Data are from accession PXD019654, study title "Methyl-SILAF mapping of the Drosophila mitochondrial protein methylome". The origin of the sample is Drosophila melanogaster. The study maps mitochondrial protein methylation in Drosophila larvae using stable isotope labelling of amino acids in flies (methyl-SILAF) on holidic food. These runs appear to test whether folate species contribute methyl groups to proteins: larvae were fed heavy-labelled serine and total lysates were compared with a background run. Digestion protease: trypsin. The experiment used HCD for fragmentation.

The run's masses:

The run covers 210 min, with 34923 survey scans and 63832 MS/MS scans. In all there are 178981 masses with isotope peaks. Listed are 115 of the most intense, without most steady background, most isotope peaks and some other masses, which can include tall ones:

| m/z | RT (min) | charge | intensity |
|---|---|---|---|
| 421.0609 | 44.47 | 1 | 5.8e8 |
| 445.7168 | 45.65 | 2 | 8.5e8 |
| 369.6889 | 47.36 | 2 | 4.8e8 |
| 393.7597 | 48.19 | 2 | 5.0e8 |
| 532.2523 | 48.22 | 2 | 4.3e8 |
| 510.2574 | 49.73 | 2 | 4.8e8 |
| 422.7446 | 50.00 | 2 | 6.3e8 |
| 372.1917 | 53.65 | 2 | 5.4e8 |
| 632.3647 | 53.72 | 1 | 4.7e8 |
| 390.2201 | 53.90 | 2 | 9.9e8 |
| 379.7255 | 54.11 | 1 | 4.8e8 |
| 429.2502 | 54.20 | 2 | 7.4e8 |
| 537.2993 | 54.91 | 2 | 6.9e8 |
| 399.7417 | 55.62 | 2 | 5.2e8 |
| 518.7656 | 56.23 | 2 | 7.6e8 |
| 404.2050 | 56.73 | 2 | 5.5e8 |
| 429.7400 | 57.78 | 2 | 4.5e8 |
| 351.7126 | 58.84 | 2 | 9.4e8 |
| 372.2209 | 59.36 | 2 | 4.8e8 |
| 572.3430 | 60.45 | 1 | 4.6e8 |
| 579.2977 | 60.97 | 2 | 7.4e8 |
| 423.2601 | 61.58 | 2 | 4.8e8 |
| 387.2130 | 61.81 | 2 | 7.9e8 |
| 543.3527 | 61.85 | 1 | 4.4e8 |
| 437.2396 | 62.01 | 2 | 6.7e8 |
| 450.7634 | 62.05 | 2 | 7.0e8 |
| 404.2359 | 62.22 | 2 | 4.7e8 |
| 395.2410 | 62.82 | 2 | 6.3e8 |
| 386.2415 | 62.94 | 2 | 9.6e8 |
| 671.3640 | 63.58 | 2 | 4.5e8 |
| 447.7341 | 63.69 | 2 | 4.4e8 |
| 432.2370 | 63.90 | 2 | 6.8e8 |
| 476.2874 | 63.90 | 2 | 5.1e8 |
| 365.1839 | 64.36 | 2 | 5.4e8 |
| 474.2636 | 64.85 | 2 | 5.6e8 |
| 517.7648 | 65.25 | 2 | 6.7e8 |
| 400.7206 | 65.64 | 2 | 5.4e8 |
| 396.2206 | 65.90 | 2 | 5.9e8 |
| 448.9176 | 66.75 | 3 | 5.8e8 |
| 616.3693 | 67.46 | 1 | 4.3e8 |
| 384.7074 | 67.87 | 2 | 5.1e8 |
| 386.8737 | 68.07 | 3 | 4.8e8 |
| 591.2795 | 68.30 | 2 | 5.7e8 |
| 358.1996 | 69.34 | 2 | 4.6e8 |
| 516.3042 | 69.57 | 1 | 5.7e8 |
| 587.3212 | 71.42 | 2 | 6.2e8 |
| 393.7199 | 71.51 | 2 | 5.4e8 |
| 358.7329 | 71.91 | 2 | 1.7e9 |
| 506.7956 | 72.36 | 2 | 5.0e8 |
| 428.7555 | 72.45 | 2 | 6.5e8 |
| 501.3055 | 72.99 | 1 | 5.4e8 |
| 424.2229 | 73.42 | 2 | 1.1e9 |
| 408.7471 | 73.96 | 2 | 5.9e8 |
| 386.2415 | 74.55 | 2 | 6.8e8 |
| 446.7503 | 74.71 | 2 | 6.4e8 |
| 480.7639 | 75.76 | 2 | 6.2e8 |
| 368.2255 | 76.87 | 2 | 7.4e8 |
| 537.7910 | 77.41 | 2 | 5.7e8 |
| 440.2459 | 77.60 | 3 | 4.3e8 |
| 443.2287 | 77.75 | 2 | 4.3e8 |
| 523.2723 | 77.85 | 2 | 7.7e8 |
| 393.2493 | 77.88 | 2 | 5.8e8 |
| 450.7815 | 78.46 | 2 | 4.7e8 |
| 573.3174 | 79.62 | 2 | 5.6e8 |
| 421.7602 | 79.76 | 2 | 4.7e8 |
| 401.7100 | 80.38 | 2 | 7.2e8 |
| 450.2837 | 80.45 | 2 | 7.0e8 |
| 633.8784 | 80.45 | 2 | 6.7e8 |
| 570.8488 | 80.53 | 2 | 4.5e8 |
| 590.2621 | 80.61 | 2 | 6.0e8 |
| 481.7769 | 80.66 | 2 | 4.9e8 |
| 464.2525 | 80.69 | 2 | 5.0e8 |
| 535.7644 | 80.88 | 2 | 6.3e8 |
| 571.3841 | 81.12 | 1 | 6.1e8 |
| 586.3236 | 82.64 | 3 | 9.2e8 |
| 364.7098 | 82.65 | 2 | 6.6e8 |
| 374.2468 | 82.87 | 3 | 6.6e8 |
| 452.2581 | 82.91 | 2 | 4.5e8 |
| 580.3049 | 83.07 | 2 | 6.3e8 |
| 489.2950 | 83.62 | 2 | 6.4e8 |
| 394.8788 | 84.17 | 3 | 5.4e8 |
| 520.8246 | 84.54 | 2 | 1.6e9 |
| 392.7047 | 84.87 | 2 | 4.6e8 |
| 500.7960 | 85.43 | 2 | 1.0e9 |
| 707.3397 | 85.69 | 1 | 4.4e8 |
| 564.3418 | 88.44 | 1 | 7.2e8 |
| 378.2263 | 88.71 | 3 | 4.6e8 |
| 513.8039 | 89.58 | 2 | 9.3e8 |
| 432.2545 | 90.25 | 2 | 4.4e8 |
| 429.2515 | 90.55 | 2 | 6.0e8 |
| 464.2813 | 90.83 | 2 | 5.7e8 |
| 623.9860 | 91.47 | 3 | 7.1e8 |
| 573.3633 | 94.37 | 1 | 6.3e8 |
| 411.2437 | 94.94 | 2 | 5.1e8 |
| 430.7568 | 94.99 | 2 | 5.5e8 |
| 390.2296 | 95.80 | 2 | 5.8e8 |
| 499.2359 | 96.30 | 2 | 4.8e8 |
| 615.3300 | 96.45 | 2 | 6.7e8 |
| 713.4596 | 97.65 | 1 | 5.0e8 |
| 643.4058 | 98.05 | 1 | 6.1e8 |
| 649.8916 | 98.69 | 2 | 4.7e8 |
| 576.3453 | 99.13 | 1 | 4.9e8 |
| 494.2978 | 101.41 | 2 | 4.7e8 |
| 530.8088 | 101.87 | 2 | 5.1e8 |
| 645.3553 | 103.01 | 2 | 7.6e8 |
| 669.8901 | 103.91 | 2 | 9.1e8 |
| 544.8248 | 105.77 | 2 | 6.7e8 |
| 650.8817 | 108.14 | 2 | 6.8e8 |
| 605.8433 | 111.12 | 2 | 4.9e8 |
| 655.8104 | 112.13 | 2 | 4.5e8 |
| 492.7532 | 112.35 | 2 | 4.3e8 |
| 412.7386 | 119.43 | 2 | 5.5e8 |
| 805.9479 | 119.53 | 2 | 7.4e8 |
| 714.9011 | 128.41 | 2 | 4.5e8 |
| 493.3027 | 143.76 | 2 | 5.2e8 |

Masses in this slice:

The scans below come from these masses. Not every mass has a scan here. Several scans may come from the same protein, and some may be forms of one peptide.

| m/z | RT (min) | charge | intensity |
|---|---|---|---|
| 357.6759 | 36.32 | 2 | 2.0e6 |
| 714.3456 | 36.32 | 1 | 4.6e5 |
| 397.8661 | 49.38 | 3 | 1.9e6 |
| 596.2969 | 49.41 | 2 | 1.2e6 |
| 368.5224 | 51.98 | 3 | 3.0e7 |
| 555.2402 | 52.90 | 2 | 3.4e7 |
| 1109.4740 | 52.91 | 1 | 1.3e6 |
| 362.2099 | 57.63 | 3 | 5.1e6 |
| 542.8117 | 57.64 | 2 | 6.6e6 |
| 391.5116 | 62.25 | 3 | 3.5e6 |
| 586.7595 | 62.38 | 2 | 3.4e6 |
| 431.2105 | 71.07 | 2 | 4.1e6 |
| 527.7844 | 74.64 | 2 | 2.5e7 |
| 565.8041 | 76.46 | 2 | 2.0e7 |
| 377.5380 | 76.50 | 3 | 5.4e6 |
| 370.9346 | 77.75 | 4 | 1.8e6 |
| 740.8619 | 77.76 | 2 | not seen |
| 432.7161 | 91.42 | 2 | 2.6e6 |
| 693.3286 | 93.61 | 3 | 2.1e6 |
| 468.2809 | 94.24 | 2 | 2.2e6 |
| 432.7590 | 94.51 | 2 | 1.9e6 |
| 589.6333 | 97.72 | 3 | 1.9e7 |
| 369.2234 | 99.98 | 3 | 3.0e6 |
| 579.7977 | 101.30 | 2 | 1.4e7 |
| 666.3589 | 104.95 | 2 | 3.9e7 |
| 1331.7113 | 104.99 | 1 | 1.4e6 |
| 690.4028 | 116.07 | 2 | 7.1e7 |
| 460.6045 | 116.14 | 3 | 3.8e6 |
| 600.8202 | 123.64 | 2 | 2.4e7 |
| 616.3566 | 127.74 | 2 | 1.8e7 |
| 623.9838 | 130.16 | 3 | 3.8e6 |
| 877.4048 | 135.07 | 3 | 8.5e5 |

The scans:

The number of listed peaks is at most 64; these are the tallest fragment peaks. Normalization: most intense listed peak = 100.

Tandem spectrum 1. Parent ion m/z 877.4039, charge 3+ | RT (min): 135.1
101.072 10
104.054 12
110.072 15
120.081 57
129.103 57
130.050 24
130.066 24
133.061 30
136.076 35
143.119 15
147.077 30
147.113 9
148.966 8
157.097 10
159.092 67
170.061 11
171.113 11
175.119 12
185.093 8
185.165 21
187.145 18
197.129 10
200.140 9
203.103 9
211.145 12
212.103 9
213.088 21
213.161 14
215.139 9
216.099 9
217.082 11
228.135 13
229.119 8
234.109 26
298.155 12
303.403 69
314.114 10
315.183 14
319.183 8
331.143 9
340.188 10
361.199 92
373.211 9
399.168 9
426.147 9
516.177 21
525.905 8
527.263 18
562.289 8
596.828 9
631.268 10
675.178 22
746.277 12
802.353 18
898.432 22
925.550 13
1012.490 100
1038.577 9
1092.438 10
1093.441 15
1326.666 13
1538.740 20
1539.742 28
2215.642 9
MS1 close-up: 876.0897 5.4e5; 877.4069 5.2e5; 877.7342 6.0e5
Proposed peptide: WGSGEEGMGSIPDWKPIYYDWR via the M+1 peak, 90%
Protein: N-sulfoglucosamine sulfohydrolase (Sgsh, Q9VE24)
Fragment ions: 175.119 y1 | 361.199 y2 | 802.353 y5 | 1012.490 y7 | 1326.666 y9 | 1538.740 y11 | 331.143 b3 | 399.168 internal PDW | 527.263 internal PDWK | 104.054 Imm-M | 136.076 Imm-Y | 159.092 Imm-W | 1539.742 y11 isotope

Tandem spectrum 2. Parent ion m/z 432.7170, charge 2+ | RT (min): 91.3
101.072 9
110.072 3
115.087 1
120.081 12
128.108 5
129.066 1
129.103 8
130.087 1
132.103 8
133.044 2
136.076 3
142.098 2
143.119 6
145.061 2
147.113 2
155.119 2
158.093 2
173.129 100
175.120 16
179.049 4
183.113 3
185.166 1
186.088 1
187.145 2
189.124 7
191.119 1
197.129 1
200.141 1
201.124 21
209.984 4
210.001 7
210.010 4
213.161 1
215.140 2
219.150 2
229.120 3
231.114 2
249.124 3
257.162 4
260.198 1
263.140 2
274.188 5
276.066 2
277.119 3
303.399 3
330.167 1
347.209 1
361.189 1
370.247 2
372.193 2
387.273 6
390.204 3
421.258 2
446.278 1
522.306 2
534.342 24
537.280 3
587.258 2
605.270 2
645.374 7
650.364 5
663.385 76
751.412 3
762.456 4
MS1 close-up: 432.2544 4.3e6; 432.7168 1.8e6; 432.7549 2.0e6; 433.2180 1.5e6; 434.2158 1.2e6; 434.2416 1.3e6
Proposed peptide: SGAGFGGAAGL, 60%
Protein: GEO11443p1 (UQCR-6.4, Q500Y7), if the peptide is right
Fragment ions: 132.103 y1 | 189.124 y2 | 145.061 b2 | 605.270 b8 | 587.258 b8-H2O | 120.081 Imm-F

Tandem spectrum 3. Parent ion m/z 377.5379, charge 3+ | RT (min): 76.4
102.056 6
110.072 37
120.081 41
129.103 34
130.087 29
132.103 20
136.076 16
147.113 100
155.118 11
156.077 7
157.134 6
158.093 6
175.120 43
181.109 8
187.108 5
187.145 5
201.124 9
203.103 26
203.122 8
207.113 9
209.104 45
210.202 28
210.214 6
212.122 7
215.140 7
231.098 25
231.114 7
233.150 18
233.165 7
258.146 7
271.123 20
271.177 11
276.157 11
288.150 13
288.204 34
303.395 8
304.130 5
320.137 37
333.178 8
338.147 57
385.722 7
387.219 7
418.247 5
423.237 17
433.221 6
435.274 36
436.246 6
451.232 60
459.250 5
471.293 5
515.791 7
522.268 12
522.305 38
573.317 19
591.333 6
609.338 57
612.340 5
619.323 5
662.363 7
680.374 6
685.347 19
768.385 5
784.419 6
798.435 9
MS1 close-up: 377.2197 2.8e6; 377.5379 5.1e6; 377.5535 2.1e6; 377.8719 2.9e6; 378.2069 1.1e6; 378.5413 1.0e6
Proposed peptide: HAEIASSFIR, 99%
Protein: GEO11443p1 (UQCR-6.4, Q500Y7)
Fragment ions: 175.120 y1 | 288.204 y2 | 435.274 y3 | 522.305 y4 | 609.338 y5 | 680.374 y6 | 209.104 b2 | 338.147 b3 | 451.232 b4 | 522.268 b5 | 158.093 y1-NH3 | 271.177 y2-NH3 | 418.247 y3-NH3 | 591.333 y5-H2O | 662.363 y6-H2O | 320.137 b3-H2O | 433.221 b4-H2O | 181.109 a2 | 423.237 a4 | 102.056 Imm-E | 110.072 Imm-H | 120.081 Imm-F

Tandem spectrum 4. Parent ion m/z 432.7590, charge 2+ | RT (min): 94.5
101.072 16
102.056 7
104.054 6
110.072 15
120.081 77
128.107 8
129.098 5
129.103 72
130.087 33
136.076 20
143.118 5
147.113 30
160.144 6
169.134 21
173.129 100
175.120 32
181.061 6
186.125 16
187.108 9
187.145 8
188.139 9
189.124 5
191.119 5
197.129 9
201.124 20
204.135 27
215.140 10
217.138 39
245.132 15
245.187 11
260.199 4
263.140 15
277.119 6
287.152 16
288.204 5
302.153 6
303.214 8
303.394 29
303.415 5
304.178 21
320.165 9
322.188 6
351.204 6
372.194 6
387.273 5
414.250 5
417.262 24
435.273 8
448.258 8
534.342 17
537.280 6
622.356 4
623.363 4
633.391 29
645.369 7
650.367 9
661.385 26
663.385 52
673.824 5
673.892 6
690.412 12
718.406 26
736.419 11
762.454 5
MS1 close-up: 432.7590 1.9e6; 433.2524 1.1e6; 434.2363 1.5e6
Proposed peptide: FRIPFGK, 99%
Protein: GEO11443p1 (UQCR-6.4, Q500Y7)
Fragment ions: 147.113 y1 | 204.135 y2 | 351.204 y3 | 448.258 y4 | 304.178 b2 | 417.262 b3 | 661.385 b5 | 718.406 b6 | 129.103 y1-H2O | 130.087 y1-NH3 | 186.125 y2-H2O | 187.108 y2-NH3 | 287.152 b2-NH3 | 322.188 b5-H2O 2+ | 633.391 a5 | 690.412 a6 | 302.153 internal PFG | 120.081 Imm-F

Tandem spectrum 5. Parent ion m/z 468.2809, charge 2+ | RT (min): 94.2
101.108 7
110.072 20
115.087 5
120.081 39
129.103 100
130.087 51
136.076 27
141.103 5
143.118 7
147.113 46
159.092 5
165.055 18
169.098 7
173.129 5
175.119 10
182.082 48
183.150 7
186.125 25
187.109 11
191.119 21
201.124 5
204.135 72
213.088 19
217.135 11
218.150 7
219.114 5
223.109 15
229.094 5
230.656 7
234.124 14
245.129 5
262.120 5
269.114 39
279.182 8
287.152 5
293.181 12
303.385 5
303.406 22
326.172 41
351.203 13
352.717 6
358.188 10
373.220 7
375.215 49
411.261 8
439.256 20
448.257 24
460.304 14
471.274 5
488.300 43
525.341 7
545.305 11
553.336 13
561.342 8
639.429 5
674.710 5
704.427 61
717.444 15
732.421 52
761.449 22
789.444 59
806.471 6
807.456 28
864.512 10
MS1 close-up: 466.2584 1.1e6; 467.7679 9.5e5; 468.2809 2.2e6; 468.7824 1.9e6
Against scan 4, the neutral mass is about 71.04 Da heavier. Recurring here: that scan's y1, y2, y3 and y4. Shifted by that mass: scan 4's b2 to 375.215 (b3 here), b3 to 488.300 (b4 here), b5 to 732.421 (b6 here), b6 to 789.444 (b7 here).
Proposed peptide: AFRIPFGK, 99%
Protein: GEO11443p1 (UQCR-6.4, Q500Y7)
Fragment ions: 147.113 y1 | 204.135 y2 | 351.203 y3 | 448.257 y4 | 561.342 y5 | 717.444 y6 | 864.512 y7 | 219.114 b2 | 375.215 b3 | 488.300 b4 | 293.181 b5 2+ | 732.421 b6 | 789.444 b7 | 129.103 y1-H2O | 130.087 y1-NH3 | 186.125 y2-H2O | 187.109 y2-NH3 | 358.188 b3-NH3 | 471.274 b4-NH3 | 191.119 a2 | 460.304 a4 | 704.427 a6 | 761.449 a7 | 217.135 internal PF-CO | 245.129 internal PF | 101.108 Imm-K | 120.081 Imm-F

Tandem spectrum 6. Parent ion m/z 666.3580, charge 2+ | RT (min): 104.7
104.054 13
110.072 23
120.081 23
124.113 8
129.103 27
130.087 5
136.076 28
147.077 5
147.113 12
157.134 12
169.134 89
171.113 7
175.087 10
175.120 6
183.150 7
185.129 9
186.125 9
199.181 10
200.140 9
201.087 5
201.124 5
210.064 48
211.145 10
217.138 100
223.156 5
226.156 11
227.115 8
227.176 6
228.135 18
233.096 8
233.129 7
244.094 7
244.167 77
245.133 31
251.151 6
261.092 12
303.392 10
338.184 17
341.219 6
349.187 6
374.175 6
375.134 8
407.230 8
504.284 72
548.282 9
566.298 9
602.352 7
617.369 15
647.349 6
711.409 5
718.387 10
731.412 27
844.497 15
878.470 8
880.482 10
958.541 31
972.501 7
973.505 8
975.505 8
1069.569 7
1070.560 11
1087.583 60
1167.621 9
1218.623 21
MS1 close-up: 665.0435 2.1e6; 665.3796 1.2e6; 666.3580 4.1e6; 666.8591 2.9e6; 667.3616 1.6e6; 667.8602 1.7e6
Proposed peptide: IMENLNLPYPK, 99%
Protein: Persulfide dioxygenase ETHE1, mitochondrial (CG30022;CG30023, Q86PD3)
Fragment ions: 147.113 y1 | 244.167 y2 | 407.230 y3 | 504.284 y4 | 617.369 y5 | 731.412 y6 | 844.497 y7 | 958.541 y8 | 1087.583 y9 | 1218.623 y10 | 245.133 b2 | 374.175 b3 | 129.103 y1-H2O | 130.087 y1-NH3 | 226.156 y2-H2O | 1069.569 y9-H2O | 1070.560 y9-NH3 | 217.138 a2 | 183.150 internal LP-CO | 200.140 internal NL-CO | 211.145 internal LP | 228.135 internal NL | 233.096 internal ME-CO | 244.094 internal EN | 261.092 internal ME | 341.219 internal LNL | 375.134 internal MEN | 104.054 Imm-M | 136.076 Imm-Y

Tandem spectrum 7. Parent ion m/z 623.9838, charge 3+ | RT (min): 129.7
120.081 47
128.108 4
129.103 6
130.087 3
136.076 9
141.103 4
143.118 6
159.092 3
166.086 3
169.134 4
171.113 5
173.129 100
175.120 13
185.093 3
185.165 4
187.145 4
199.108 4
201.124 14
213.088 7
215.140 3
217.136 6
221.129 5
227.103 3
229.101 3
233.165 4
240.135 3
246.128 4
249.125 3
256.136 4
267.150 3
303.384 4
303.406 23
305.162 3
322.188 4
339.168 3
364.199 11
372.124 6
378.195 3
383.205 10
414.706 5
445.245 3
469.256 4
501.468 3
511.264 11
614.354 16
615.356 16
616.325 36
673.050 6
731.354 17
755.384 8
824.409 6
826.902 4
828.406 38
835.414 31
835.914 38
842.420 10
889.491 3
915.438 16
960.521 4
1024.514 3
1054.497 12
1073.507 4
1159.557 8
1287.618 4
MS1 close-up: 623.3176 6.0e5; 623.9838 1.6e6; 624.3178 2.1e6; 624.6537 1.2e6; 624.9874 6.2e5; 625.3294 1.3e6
Proposed peptide: SLPERQPFSPDFFFR, 99%
Protein: Persulfide dioxygenase ETHE1, mitochondrial (CG30022;CG30023, Q86PD3)
Fragment ions: 175.120 y1 | 322.188 y2 | 469.256 y3 | 616.325 y4 | 731.354 y5 | 828.406 y6 | 414.706 y6 2+ | 915.438 y7 | 1159.557 y9 | 1287.618 y10 | 835.414 y13 2+ | 201.124 b2 | 305.162 y2-NH3 | 826.902 y13-NH3 2+ | 1024.514 b9-H2O | 173.129 a2 | 185.093 internal SP | 199.108 internal PE-CO | 213.088 internal PD | 227.103 internal PE | 383.205 internal PER | 511.264 internal PERQ | 755.384 internal PERQPF | 120.081 Imm-F | 835.914 y13 2+ isotope

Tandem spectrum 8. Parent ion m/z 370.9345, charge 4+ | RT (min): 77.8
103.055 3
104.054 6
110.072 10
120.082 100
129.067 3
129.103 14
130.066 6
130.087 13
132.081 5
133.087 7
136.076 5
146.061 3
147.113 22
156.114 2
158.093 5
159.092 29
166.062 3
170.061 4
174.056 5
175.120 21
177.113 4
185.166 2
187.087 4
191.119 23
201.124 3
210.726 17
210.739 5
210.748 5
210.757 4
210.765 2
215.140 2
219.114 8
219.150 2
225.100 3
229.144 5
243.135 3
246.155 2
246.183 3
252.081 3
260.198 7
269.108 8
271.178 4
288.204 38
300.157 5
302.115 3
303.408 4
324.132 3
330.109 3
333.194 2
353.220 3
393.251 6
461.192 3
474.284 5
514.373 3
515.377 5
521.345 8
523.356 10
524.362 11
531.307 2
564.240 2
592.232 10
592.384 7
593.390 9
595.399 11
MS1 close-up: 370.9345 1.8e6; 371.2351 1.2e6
Proposed peptide: MHADHITGSGWLR, 99%
Protein: Persulfide dioxygenase ETHE1, mitochondrial (CG30022;CG30023, Q86PD3)
Fragment ions: 175.120 y1 | 288.204 y2 | 474.284 y3 | 531.307 y4 | 269.108 b2 | 592.232 b5 | 158.093 y1-NH3 | 271.178 y2-NH3 | 564.240 a5 | 324.132 internal HAD | 461.192 internal HADH | 104.054 Imm-M | 110.072 Imm-H | 159.092 Imm-W

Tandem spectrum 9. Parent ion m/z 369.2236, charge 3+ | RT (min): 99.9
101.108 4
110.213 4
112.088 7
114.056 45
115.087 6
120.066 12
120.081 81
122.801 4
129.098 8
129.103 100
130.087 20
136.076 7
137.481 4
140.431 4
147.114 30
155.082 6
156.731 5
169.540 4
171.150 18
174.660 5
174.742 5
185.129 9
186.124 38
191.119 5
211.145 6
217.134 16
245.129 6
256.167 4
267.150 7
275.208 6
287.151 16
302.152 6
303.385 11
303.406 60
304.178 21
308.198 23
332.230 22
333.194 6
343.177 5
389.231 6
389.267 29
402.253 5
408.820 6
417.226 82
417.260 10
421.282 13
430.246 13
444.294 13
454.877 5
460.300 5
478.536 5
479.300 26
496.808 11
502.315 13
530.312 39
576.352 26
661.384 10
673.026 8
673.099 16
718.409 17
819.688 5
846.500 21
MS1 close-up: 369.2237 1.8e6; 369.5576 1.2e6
Proposed peptide: (ac)-AFRIPFGKK, 99%
Protein: GEO11443p1 (UQCR-6.4, Q500Y7)
Fragment ions: 147.114 y1 | 275.208 y2 | 332.230 y3 | 479.300 y4 | 576.352 y5 | 496.808 y8 2+ | 114.056 b1 | 417.226 b3 | 530.312 b4 | 129.103 y1-H2O | 130.087 y1-NH3 | 389.231 a3 | 502.315 a4 | 302.152 internal PFG | 333.194 internal FGK | 417.260 internal FRI | 430.246 internal PFGK | 101.108 Imm-K | 112.088 Imm-R-NH3 | 120.081 Imm-F

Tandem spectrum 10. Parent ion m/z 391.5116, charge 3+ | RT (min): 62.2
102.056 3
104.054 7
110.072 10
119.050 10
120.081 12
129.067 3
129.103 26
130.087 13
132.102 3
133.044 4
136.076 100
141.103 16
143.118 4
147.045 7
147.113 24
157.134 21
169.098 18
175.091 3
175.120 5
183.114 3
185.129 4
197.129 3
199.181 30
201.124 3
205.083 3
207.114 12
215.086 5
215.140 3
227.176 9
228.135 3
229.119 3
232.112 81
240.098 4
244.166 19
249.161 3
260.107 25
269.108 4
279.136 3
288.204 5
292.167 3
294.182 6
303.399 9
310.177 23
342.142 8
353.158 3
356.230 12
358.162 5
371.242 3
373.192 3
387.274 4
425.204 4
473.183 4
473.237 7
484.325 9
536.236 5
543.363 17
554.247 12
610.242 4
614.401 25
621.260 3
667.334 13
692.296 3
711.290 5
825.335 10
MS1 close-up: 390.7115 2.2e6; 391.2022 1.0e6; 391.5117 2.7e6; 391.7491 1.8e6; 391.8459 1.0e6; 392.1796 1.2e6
Proposed peptide: YAINTHMHAD, 95%
Protein: Persulfide dioxygenase ETHE1, mitochondrial (CG30022;CG30023, Q86PD3)
Fragment ions: 205.083 y2 | 342.142 y3 | 473.183 y4 | 610.242 y5 | 711.290 y6 | 825.335 y7 | 207.114 a2 | 353.158 internal NTH | 104.054 Imm-M | 110.072 Imm-H | 136.076 Imm-Y

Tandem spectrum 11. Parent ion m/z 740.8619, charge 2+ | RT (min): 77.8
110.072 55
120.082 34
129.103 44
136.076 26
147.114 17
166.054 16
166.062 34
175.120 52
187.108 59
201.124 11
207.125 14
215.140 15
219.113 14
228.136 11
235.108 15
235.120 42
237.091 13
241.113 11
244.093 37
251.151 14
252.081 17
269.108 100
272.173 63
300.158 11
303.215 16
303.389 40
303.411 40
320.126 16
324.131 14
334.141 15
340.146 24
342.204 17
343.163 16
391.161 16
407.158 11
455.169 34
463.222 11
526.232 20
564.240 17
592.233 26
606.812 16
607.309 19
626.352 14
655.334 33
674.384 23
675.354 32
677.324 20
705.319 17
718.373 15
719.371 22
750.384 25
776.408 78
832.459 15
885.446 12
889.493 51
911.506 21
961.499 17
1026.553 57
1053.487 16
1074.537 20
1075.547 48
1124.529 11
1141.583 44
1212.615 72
The same neutral mass as scan 8, at another charge and at about the same time. Shared peaks include that scan's b2, b5 and y1.
Proposed peptide: MHADHITGSGWLR, 99%
Protein: Persulfide dioxygenase ETHE1, mitochondrial (CG30022;CG30023, Q86PD3)
Fragment ions: 175.120 y1 | 675.354 y6 | 776.408 y7 | 889.493 y8 | 1026.553 y9 | 1141.583 y10 | 1212.615 y11 | 606.812 y11 2+ | 269.108 b2 | 340.146 b3 | 455.169 b4 | 592.233 b5 | 705.319 b6 | 241.113 a2 | 564.240 a5 | 677.324 a6 | 324.131 internal HAD | 110.072 Imm-H | 607.309 y11 2+ isotope

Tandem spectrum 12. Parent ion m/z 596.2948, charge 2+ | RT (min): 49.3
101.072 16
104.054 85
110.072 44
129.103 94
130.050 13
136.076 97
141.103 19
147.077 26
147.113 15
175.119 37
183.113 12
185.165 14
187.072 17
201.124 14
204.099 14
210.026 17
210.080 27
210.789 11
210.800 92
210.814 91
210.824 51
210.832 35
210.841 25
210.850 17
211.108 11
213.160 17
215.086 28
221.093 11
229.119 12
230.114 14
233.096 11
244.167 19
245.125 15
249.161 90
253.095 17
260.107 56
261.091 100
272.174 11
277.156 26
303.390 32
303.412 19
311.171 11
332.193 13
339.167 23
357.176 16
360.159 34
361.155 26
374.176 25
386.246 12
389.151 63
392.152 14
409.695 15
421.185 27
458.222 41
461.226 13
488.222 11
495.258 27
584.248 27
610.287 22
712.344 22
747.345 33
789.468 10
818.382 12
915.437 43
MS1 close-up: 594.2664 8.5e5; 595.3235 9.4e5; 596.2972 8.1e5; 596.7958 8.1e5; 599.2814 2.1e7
Proposed peptide: IYPAHDYKGQ, 99%
Protein: Persulfide dioxygenase ETHE1, mitochondrial (CG30022;CG30023, Q86PD3)
Fragment ions: 147.077 y1 | 204.099 y2 | 332.193 y3 | 495.258 y4 | 610.287 y5 | 747.345 y6 | 374.176 y6 2+ | 818.382 y7 | 409.695 y7 2+ | 915.437 y8 | 458.222 y8 2+ | 277.156 b2 | 130.050 y1-NH3 | 187.072 y2-NH3 | 249.161 a2 | 421.185 internal PAHD | 584.248 internal PAHDY | 712.344 internal PAHDYK | 101.072 Imm-Q | 110.072 Imm-H | 136.076 Imm-Y

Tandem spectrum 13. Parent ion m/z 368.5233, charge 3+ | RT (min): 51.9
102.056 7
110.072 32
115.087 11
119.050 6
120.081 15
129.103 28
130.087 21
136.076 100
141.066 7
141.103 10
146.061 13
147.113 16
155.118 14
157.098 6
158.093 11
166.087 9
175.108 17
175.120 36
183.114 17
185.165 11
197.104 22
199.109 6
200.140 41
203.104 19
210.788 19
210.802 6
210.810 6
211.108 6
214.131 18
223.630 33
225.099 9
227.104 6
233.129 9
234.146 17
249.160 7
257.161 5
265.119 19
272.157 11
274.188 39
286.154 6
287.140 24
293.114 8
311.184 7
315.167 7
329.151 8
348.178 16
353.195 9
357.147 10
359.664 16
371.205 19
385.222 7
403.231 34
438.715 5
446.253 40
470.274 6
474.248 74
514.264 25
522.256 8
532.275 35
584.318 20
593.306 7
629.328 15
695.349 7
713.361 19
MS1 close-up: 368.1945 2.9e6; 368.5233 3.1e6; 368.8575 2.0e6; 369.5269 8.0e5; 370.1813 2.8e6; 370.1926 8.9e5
Proposed peptide: NLYENVHSK, 99%
Protein: Persulfide dioxygenase ETHE1, mitochondrial (CG30022;CG30023, Q86PD3)
Fragment ions: 147.113 y1 | 234.146 y2 | 371.205 y3 | 470.274 y4 | 584.318 y5 | 713.361 y6 | 438.715 y7 2+ | 129.103 y1-H2O | 130.087 y1-NH3 | 353.195 y3-H2O | 695.349 y6-H2O | 348.178 y6-H2O 2+ | 211.108 b2-NH3 | 200.140 a2 | 102.056 Imm-E | 110.072 Imm-H | 136.076 Imm-Y

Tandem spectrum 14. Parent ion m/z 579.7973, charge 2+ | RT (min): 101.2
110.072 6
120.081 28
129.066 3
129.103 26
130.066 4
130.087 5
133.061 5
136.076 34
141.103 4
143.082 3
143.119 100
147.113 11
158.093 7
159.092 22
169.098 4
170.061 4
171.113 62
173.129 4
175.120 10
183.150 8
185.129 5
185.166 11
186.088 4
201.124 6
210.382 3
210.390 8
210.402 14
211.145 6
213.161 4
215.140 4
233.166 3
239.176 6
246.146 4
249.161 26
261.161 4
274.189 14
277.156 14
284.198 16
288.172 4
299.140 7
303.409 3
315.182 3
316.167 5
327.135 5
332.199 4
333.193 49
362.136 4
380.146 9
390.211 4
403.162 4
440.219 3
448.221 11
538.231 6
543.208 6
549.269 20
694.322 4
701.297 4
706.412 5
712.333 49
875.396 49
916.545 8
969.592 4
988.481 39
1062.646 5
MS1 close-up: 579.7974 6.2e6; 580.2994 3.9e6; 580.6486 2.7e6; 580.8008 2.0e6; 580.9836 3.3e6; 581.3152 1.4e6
Proposed peptide: AVLYYTDWK, 99%
Protein: GEO11443p1 (UQCR-6.4, Q500Y7)
Fragment ions: 147.113 y1 | 333.193 y2 | 448.221 y3 | 549.269 y4 | 712.333 y5 | 875.396 y6 | 988.481 y7 | 171.113 b2 | 284.198 b3 | 129.103 y1-H2O | 130.087 y1-NH3 | 315.182 y2-H2O | 316.167 y2-NH3 | 694.322 y5-H2O | 143.119 a2 | 185.166 internal VL-CO | 213.161 internal VL | 249.161 internal LY-CO | 277.156 internal LY | 299.140 internal YY-CO | 327.135 internal YY | 362.136 internal YTD-H2O | 380.146 internal YTD | 403.162 internal TDW | 440.219 internal LYY | 543.208 internal YYTD | 136.076 Imm-Y | 159.092 Imm-W

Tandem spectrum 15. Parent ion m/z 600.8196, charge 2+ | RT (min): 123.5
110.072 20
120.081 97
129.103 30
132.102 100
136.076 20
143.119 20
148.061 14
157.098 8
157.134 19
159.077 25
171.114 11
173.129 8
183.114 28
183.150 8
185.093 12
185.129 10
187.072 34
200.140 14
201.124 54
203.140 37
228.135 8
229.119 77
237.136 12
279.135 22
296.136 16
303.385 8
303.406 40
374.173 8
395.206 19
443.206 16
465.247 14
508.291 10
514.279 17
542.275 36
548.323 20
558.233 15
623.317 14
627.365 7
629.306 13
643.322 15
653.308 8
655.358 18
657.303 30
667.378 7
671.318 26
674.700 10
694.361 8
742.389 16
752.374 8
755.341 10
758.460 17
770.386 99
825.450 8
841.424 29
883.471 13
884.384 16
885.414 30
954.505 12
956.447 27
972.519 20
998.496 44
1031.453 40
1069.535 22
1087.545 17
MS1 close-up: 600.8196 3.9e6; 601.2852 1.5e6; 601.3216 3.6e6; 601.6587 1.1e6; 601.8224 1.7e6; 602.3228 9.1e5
Proposed peptide: IDFGTHVIDAL, 99%
Protein: Persulfide dioxygenase ETHE1, mitochondrial (CG30022;CG30023, Q86PD3)
Fragment ions: 132.102 y1 | 203.140 y2 | 667.378 y6 | 825.450 y8 | 972.519 y9 | 1087.545 y10 | 229.119 b2 | 671.318 b6 | 770.386 b7 | 883.471 b8 | 998.496 b9 | 1069.535 b10 | 185.129 y2-H2O | 954.505 y9-H2O | 653.308 b6-H2O | 752.374 b7-H2O | 201.124 a2 | 643.322 a6 | 742.389 a7 | 159.077 internal GT | 187.072 internal DA | 237.136 internal HV | 296.136 internal GTH | 395.206 internal GTHV | 443.206 internal FGTH | 465.247 internal HVID | 110.072 Imm-H | 120.081 Imm-F

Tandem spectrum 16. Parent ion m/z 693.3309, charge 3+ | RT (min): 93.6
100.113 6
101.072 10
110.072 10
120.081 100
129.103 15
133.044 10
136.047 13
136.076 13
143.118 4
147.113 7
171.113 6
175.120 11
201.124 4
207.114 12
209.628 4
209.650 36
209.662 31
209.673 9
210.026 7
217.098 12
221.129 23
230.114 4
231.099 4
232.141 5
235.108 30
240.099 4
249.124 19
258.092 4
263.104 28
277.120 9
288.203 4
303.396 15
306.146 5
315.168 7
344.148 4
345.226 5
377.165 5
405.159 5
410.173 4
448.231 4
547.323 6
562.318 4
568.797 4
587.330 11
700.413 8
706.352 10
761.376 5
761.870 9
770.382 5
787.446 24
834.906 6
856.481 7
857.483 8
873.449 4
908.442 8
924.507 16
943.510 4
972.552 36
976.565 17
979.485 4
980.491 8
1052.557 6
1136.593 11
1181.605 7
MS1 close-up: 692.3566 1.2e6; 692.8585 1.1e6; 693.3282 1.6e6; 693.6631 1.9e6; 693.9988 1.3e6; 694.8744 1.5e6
Proposed peptide: FDFEQTEEQHSINQIGR, 90%
Protein: N-sulfoglucosamine sulfohydrolase (Sgsh, Q9VE24)
Fragment ions: 175.120 y1 | 232.141 y2 | 345.226 y3 | 587.330 y5 | 700.413 y6 | 787.446 y7 | 924.507 y8 | 1052.557 y9 | 1181.605 y10 | 706.352 y12 2+ | 770.382 y13 2+ | 834.906 y14 2+ | 908.442 y15 2+ | 263.104 b2 | 410.173 b3 | 761.376 y13-H2O 2+ | 761.870 y13-NH3 2+ | 235.108 a2 | 143.118 internal IG-CO | 171.113 internal IG | 201.124 internal SI | 230.114 internal QT | 231.099 internal TE | 249.124 internal FE-CO | 277.120 internal FE | 315.168 internal SIN | 101.072 Imm-Q | 110.072 Imm-H | 120.081 Imm-F

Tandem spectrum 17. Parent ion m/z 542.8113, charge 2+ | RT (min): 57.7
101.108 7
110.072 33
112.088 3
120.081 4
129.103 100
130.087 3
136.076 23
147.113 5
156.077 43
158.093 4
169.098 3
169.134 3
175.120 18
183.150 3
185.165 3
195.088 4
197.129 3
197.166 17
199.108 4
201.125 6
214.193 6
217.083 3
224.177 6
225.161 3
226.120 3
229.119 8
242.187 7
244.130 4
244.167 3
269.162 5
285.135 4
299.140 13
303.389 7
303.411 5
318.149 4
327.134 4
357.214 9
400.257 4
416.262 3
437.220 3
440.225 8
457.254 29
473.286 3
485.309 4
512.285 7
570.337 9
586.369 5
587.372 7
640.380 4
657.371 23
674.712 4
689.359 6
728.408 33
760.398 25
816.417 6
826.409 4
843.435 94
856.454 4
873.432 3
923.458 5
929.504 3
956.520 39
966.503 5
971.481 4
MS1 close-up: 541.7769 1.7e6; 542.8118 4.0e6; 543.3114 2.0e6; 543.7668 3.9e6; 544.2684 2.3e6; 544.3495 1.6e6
Proposed peptide: KIDASLPANR, 99%
Protein: Persulfide dioxygenase ETHE1, mitochondrial (CG30022;CG30023, Q86PD3)
Fragment ions: 175.120 y1 | 457.254 y4 | 570.337 y5 | 657.371 y6 | 728.408 y7 | 843.435 y8 | 956.520 y9 | 242.187 b2 | 357.214 b3 | 158.093 y1-NH3 | 440.225 y4-NH3 | 826.409 y8-NH3 | 224.177 b2-H2O | 225.161 b2-NH3 | 101.108 a1 | 214.193 a2 | 169.098 internal PA | 201.125 internal SL | 229.119 internal ID | 112.088 Imm-R-NH3
Likely also present: YYASEVAQR, 2+, precursor 543.77. Ions: 327.134 b2 | 473.286 y4 | 689.359 y6 | 760.398 y7 | 923.458 y8

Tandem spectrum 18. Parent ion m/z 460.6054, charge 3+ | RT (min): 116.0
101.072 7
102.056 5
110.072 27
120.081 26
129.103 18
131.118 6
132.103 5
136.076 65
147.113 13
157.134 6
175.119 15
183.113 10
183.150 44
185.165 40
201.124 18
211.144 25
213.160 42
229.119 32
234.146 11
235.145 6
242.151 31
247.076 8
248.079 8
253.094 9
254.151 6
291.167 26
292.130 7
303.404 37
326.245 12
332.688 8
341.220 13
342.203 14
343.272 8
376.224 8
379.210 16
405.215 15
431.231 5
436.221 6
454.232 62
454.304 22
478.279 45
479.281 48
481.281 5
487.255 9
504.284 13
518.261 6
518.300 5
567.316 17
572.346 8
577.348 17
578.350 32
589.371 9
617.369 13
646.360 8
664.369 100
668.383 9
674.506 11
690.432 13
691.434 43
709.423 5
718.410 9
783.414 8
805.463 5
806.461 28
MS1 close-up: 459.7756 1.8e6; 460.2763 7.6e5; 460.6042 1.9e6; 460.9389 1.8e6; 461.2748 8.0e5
Proposed peptide: LVLQYVPIYGSK, 99%
Protein: GEO11443p1 (UQCR-6.4, Q500Y7)
Fragment ions: 147.113 y1 | 234.146 y2 | 291.167 y3 | 454.232 y4 | 567.316 y5 | 664.369 y6 | 332.688 y6 2+ | 213.160 b2 | 326.245 b3 | 454.304 b4 | 617.369 b5 | 129.103 y1-H2O | 436.221 y4-H2O | 646.360 y6-H2O | 185.165 a2 | 589.371 a5 | 341.220 internal VLQ | 405.215 internal LQY | 431.231 internal PIYG | 504.284 internal VLQY | 518.261 internal PIYGS | 101.072 Imm-Q | 136.076 Imm-Y

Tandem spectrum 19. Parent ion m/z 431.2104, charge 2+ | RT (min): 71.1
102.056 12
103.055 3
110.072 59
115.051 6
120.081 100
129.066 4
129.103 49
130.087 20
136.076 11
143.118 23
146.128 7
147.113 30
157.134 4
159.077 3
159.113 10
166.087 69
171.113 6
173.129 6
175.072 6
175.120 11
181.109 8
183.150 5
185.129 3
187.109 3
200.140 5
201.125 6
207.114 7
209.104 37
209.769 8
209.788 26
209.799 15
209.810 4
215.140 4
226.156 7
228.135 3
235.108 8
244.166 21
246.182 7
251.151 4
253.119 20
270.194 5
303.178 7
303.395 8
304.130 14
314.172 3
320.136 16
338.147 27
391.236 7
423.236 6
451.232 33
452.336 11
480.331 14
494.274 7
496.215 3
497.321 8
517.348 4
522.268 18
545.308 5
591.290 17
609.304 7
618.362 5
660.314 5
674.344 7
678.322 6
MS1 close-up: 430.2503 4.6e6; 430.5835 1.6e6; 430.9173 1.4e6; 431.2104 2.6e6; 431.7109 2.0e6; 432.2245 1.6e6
Compared with scan 3, the neutral mass is about 269.19 Da lighter. Shared peaks include that scan's b2, b3, b4 and b5. Moved by the same mass: scan 3's y3 to 166.087 (y1 here), y4 to 253.119 (y2 here).
Proposed peptide: HAEIASSF, 99%
Protein: GEO11443p1 (UQCR-6.4, Q500Y7)
Fragment ions: 166.087 y1 | 253.119 y2 | 209.104 b2 | 338.147 b3 | 451.232 b4 | 522.268 b5 | 609.304 b6 | 235.108 y2-H2O | 320.136 b3-H2O | 591.290 b6-H2O | 678.322 b7-H2O | 181.109 a2 | 423.236 a4 | 494.274 a5 | 157.134 internal IA-CO | 159.077 internal AS | 175.072 internal SS | 185.129 internal IA | 314.172 internal AEI | 102.056 Imm-E | 110.072 Imm-H | 120.081 Imm-F

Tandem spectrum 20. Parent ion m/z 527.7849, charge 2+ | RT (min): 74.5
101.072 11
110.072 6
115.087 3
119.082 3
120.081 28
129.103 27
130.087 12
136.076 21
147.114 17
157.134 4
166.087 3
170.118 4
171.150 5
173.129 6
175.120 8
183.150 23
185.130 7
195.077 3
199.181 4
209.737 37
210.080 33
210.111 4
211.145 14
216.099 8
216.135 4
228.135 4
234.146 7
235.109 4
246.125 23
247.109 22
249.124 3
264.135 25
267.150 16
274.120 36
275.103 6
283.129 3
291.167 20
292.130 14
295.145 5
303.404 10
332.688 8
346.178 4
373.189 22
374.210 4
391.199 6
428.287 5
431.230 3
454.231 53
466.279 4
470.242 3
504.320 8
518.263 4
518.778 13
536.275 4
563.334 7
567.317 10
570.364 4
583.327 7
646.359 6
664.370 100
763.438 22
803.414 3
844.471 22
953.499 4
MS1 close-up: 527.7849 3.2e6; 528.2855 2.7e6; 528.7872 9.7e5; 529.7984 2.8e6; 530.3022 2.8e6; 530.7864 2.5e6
Relative to scan 18, the neutral mass is about 325.24 Da lighter. Shared peaks include that scan's y1, y2, y3, y4, y5, y6 and y6 2+. Moved by the same mass: that scan's b5 to 292.130 (b2 here).
Proposed peptide: QYVPIYGSK, 99%
Protein: GEO11443p1 (UQCR-6.4, Q500Y7)
Fragment ions: 147.114 y1 | 234.146 y2 | 291.167 y3 | 454.231 y4 | 567.317 y5 | 664.370 y6 | 332.688 y6 2+ | 763.438 y7 | 292.130 b2 | 391.199 b3 | 129.103 y1-H2O | 130.087 y1-NH3 | 216.135 y2-H2O | 646.359 y6-H2O | 274.120 b2-H2O | 275.103 b2-NH3 | 373.189 b3-H2O | 470.242 b4-H2O | 583.327 b5-H2O | 803.414 b7-H2O | 101.072 a1 | 264.135 a2 | 518.778 p-H2O 2+ | 183.150 internal PI-CO | 211.145 internal PI | 374.210 internal PIY | 431.230 internal PIYG | 518.263 internal PIYGS | 136.076 Imm-Y

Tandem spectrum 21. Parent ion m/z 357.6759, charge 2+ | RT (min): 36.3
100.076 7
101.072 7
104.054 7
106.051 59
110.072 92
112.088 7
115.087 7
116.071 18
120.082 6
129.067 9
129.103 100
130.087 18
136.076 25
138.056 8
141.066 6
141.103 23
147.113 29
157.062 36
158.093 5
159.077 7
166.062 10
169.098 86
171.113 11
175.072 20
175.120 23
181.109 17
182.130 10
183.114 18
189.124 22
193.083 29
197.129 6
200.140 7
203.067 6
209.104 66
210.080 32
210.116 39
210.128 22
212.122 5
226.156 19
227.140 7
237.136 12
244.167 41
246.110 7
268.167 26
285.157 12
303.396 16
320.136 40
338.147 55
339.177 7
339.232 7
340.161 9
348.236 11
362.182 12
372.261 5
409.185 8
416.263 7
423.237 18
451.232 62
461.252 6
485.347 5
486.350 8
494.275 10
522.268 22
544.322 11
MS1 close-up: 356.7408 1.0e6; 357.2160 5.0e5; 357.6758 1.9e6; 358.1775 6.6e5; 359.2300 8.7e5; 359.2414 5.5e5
Compared with scan 19, this peptide measures about 147.07 Da lighter. Shared peaks include scan 19's b2, b3, b4 and b5. Moved by the same mass: scan 19's y2 to 106.051 (y1 here).
Proposed peptide: HAEIASS, 95%
Protein: GEO11443p1 (UQCR-6.4, Q500Y7)
Fragment ions: 106.051 y1 | 193.083 y2 | 209.104 b2 | 338.147 b3 | 451.232 b4 | 522.268 b5 | 175.072 y2-H2O | 246.110 y3-H2O | 320.136 b3-H2O | 181.109 a2 | 423.237 a4 | 494.275 a5 | 110.072 Imm-H

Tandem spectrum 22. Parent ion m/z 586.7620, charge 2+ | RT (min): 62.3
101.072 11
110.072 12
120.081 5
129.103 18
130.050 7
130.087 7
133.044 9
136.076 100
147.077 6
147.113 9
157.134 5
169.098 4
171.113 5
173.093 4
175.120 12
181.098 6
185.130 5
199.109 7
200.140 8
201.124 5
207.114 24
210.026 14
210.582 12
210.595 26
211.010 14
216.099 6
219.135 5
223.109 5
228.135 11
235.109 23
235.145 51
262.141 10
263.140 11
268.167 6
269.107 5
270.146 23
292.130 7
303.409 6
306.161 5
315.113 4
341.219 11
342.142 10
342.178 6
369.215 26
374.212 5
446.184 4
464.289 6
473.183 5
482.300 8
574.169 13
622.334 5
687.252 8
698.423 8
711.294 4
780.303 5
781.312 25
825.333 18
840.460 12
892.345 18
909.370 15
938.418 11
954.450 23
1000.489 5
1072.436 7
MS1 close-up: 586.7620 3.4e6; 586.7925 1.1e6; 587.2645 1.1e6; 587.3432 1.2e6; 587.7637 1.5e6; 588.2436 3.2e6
The same neutral mass as scan 10, in a different charge state and at about the same time. The peaks in common include that scan's y3, y4, y6 and y7.
Proposed peptide: YAINTHMHAD, 75%
Protein: Persulfide dioxygenase ETHE1, mitochondrial (CG30022;CG30023, Q86PD3), if the peptide is right
Fragment ions: 342.142 y3 | 473.183 y4 | 711.294 y6 | 825.333 y7 | 938.418 y8 | 235.109 b2 | 207.114 a2 | 110.072 Imm-H | 136.076 Imm-Y

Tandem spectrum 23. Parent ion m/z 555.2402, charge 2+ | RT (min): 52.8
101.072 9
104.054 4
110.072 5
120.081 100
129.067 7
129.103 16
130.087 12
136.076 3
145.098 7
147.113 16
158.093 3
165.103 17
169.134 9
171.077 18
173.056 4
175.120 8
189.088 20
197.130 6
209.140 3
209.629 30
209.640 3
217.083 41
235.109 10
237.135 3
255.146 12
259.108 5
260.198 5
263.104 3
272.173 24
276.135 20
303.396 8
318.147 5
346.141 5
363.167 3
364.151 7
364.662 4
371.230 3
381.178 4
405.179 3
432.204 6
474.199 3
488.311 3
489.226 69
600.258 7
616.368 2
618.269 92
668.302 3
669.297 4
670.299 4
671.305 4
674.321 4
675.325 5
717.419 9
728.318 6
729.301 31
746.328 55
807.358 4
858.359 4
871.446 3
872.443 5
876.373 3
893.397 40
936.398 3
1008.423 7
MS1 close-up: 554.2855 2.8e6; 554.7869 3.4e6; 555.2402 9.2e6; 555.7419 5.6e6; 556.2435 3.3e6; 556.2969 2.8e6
Proposed peptide: TDFQEGC(cam)PR, 99%
Protein: Persulfide dioxygenase ETHE1, mitochondrial (CG30022;CG30023, Q86PD3)
Fragment ions: 175.120 y1 | 272.173 y2 | 432.204 y3 | 489.226 y4 | 618.269 y5 | 746.328 y6 | 893.397 y7 | 1008.423 y8 | 217.083 b2 | 364.151 b3 | 158.093 y1-NH3 | 255.146 y2-NH3 | 600.258 y5-H2O | 728.318 y6-H2O | 729.301 y6-NH3 | 364.662 y6-H2O 2+ | 876.373 y7-NH3 | 346.141 b3-H2O | 474.199 b4-H2O | 189.088 a2 | 235.109 internal DF-CO | 263.104 internal DF | 276.135 internal FQ | 405.179 internal FQE | 101.072 Imm-Q | 120.081 Imm-F

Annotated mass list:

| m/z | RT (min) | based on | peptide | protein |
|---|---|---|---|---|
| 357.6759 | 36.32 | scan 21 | HAEIASS | UQCR-6.4 |
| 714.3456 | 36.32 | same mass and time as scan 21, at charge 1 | HAEIASS | UQCR-6.4 |
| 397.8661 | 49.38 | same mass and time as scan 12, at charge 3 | IYPAHDYKGQ | Persulfide dioxygenase ETHE1, mitochondrial (Q86PD3) |
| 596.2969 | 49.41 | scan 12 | IYPAHDYKGQ | Persulfide dioxygenase ETHE1, mitochondrial (Q86PD3) |
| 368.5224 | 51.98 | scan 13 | NLYENVHSK | Persulfide dioxygenase ETHE1, mitochondrial (Q86PD3) |
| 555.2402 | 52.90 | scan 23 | TDFQEGC(cam)PR | Persulfide dioxygenase ETHE1, mitochondrial (Q86PD3) |
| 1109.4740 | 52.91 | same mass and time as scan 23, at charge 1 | TDFQEGC(cam)PR | Persulfide dioxygenase ETHE1, mitochondrial (Q86PD3) |
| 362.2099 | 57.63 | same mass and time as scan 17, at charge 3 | KIDASLPANR | Persulfide dioxygenase ETHE1, mitochondrial (Q86PD3) |
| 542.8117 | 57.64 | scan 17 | KIDASLPANR | Persulfide dioxygenase ETHE1, mitochondrial (Q86PD3) |
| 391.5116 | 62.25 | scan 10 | YAINTHMHAD | Persulfide dioxygenase ETHE1, mitochondrial (Q86PD3) |
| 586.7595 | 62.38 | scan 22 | YAINTHMHAD (uncertain) | Persulfide dioxygenase ETHE1, mitochondrial (Q86PD3), if the peptide is right |
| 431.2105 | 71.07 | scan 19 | HAEIASSF | UQCR-6.4 |
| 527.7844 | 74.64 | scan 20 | QYVPIYGSK | UQCR-6.4 |
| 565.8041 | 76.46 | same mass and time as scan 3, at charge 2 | HAEIASSFIR | UQCR-6.4 |
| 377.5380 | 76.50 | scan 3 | HAEIASSFIR | UQCR-6.4 |
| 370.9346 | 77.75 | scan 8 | MHADHITGSGWLR | Persulfide dioxygenase ETHE1, mitochondrial (Q86PD3) |
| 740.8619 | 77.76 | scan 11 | MHADHITGSGWLR | Persulfide dioxygenase ETHE1, mitochondrial (Q86PD3) |
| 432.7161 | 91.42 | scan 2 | SGAGFGGAAGL (uncertain) | UQCR-6.4, if the peptide is right |
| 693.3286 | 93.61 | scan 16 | FDFEQTEEQHSINQIGR | Sgsh |
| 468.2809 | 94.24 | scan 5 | AFRIPFGK | UQCR-6.4 |
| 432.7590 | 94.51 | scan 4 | FRIPFGK | UQCR-6.4 |
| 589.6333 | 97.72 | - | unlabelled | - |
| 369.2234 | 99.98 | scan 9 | (ac)-AFRIPFGKK | UQCR-6.4 |
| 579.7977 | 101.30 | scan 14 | AVLYYTDWK | UQCR-6.4 |
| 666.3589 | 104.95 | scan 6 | IMENLNLPYPK | Persulfide dioxygenase ETHE1, mitochondrial (Q86PD3) |
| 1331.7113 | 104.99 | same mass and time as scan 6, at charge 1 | IMENLNLPYPK | Persulfide dioxygenase ETHE1, mitochondrial (Q86PD3) |
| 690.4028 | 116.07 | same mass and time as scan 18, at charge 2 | LVLQYVPIYGSK | UQCR-6.4 |
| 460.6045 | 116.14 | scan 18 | LVLQYVPIYGSK | UQCR-6.4 |
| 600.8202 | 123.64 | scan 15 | IDFGTHVIDAL | Persulfide dioxygenase ETHE1, mitochondrial (Q86PD3) |
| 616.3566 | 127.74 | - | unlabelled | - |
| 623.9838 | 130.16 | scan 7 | SLPERQPFSPDFFFR | Persulfide dioxygenase ETHE1, mitochondrial (Q86PD3) |
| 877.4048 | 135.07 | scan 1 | WGSGEEGMGSIPDWKPIYYDWR via the M+1 peak | Sgsh |

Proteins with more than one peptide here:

- Scans 1 and 16: 2 peptides of N-sulfoglucosamine sulfohydrolase (Sgsh, Q9VE24). These scans cover residues 135-151 and 200-221 of its 524 residues.
- Scans 3, 4, 5, 9, 14, 18, 19, 20 and 21: 9 peptides of GEO11443p1 (UQCR-6.4, Q500Y7). These scans cover residues 2-20 and 32-52 of its 57 residues. Scan 2 may belong here too.
- Scans 6, 7, 8, 10, 11, 12, 13, 15, 17 and 23: 9 peptides of Persulfide dioxygenase ETHE1, mitochondrial (CG30022;CG30023, Q86PD3). These scans cover residues 37-51, 99-117, 144-154, 188-205, 215-224 and 249-269 of its 279 residues. Scan 22 may belong here too.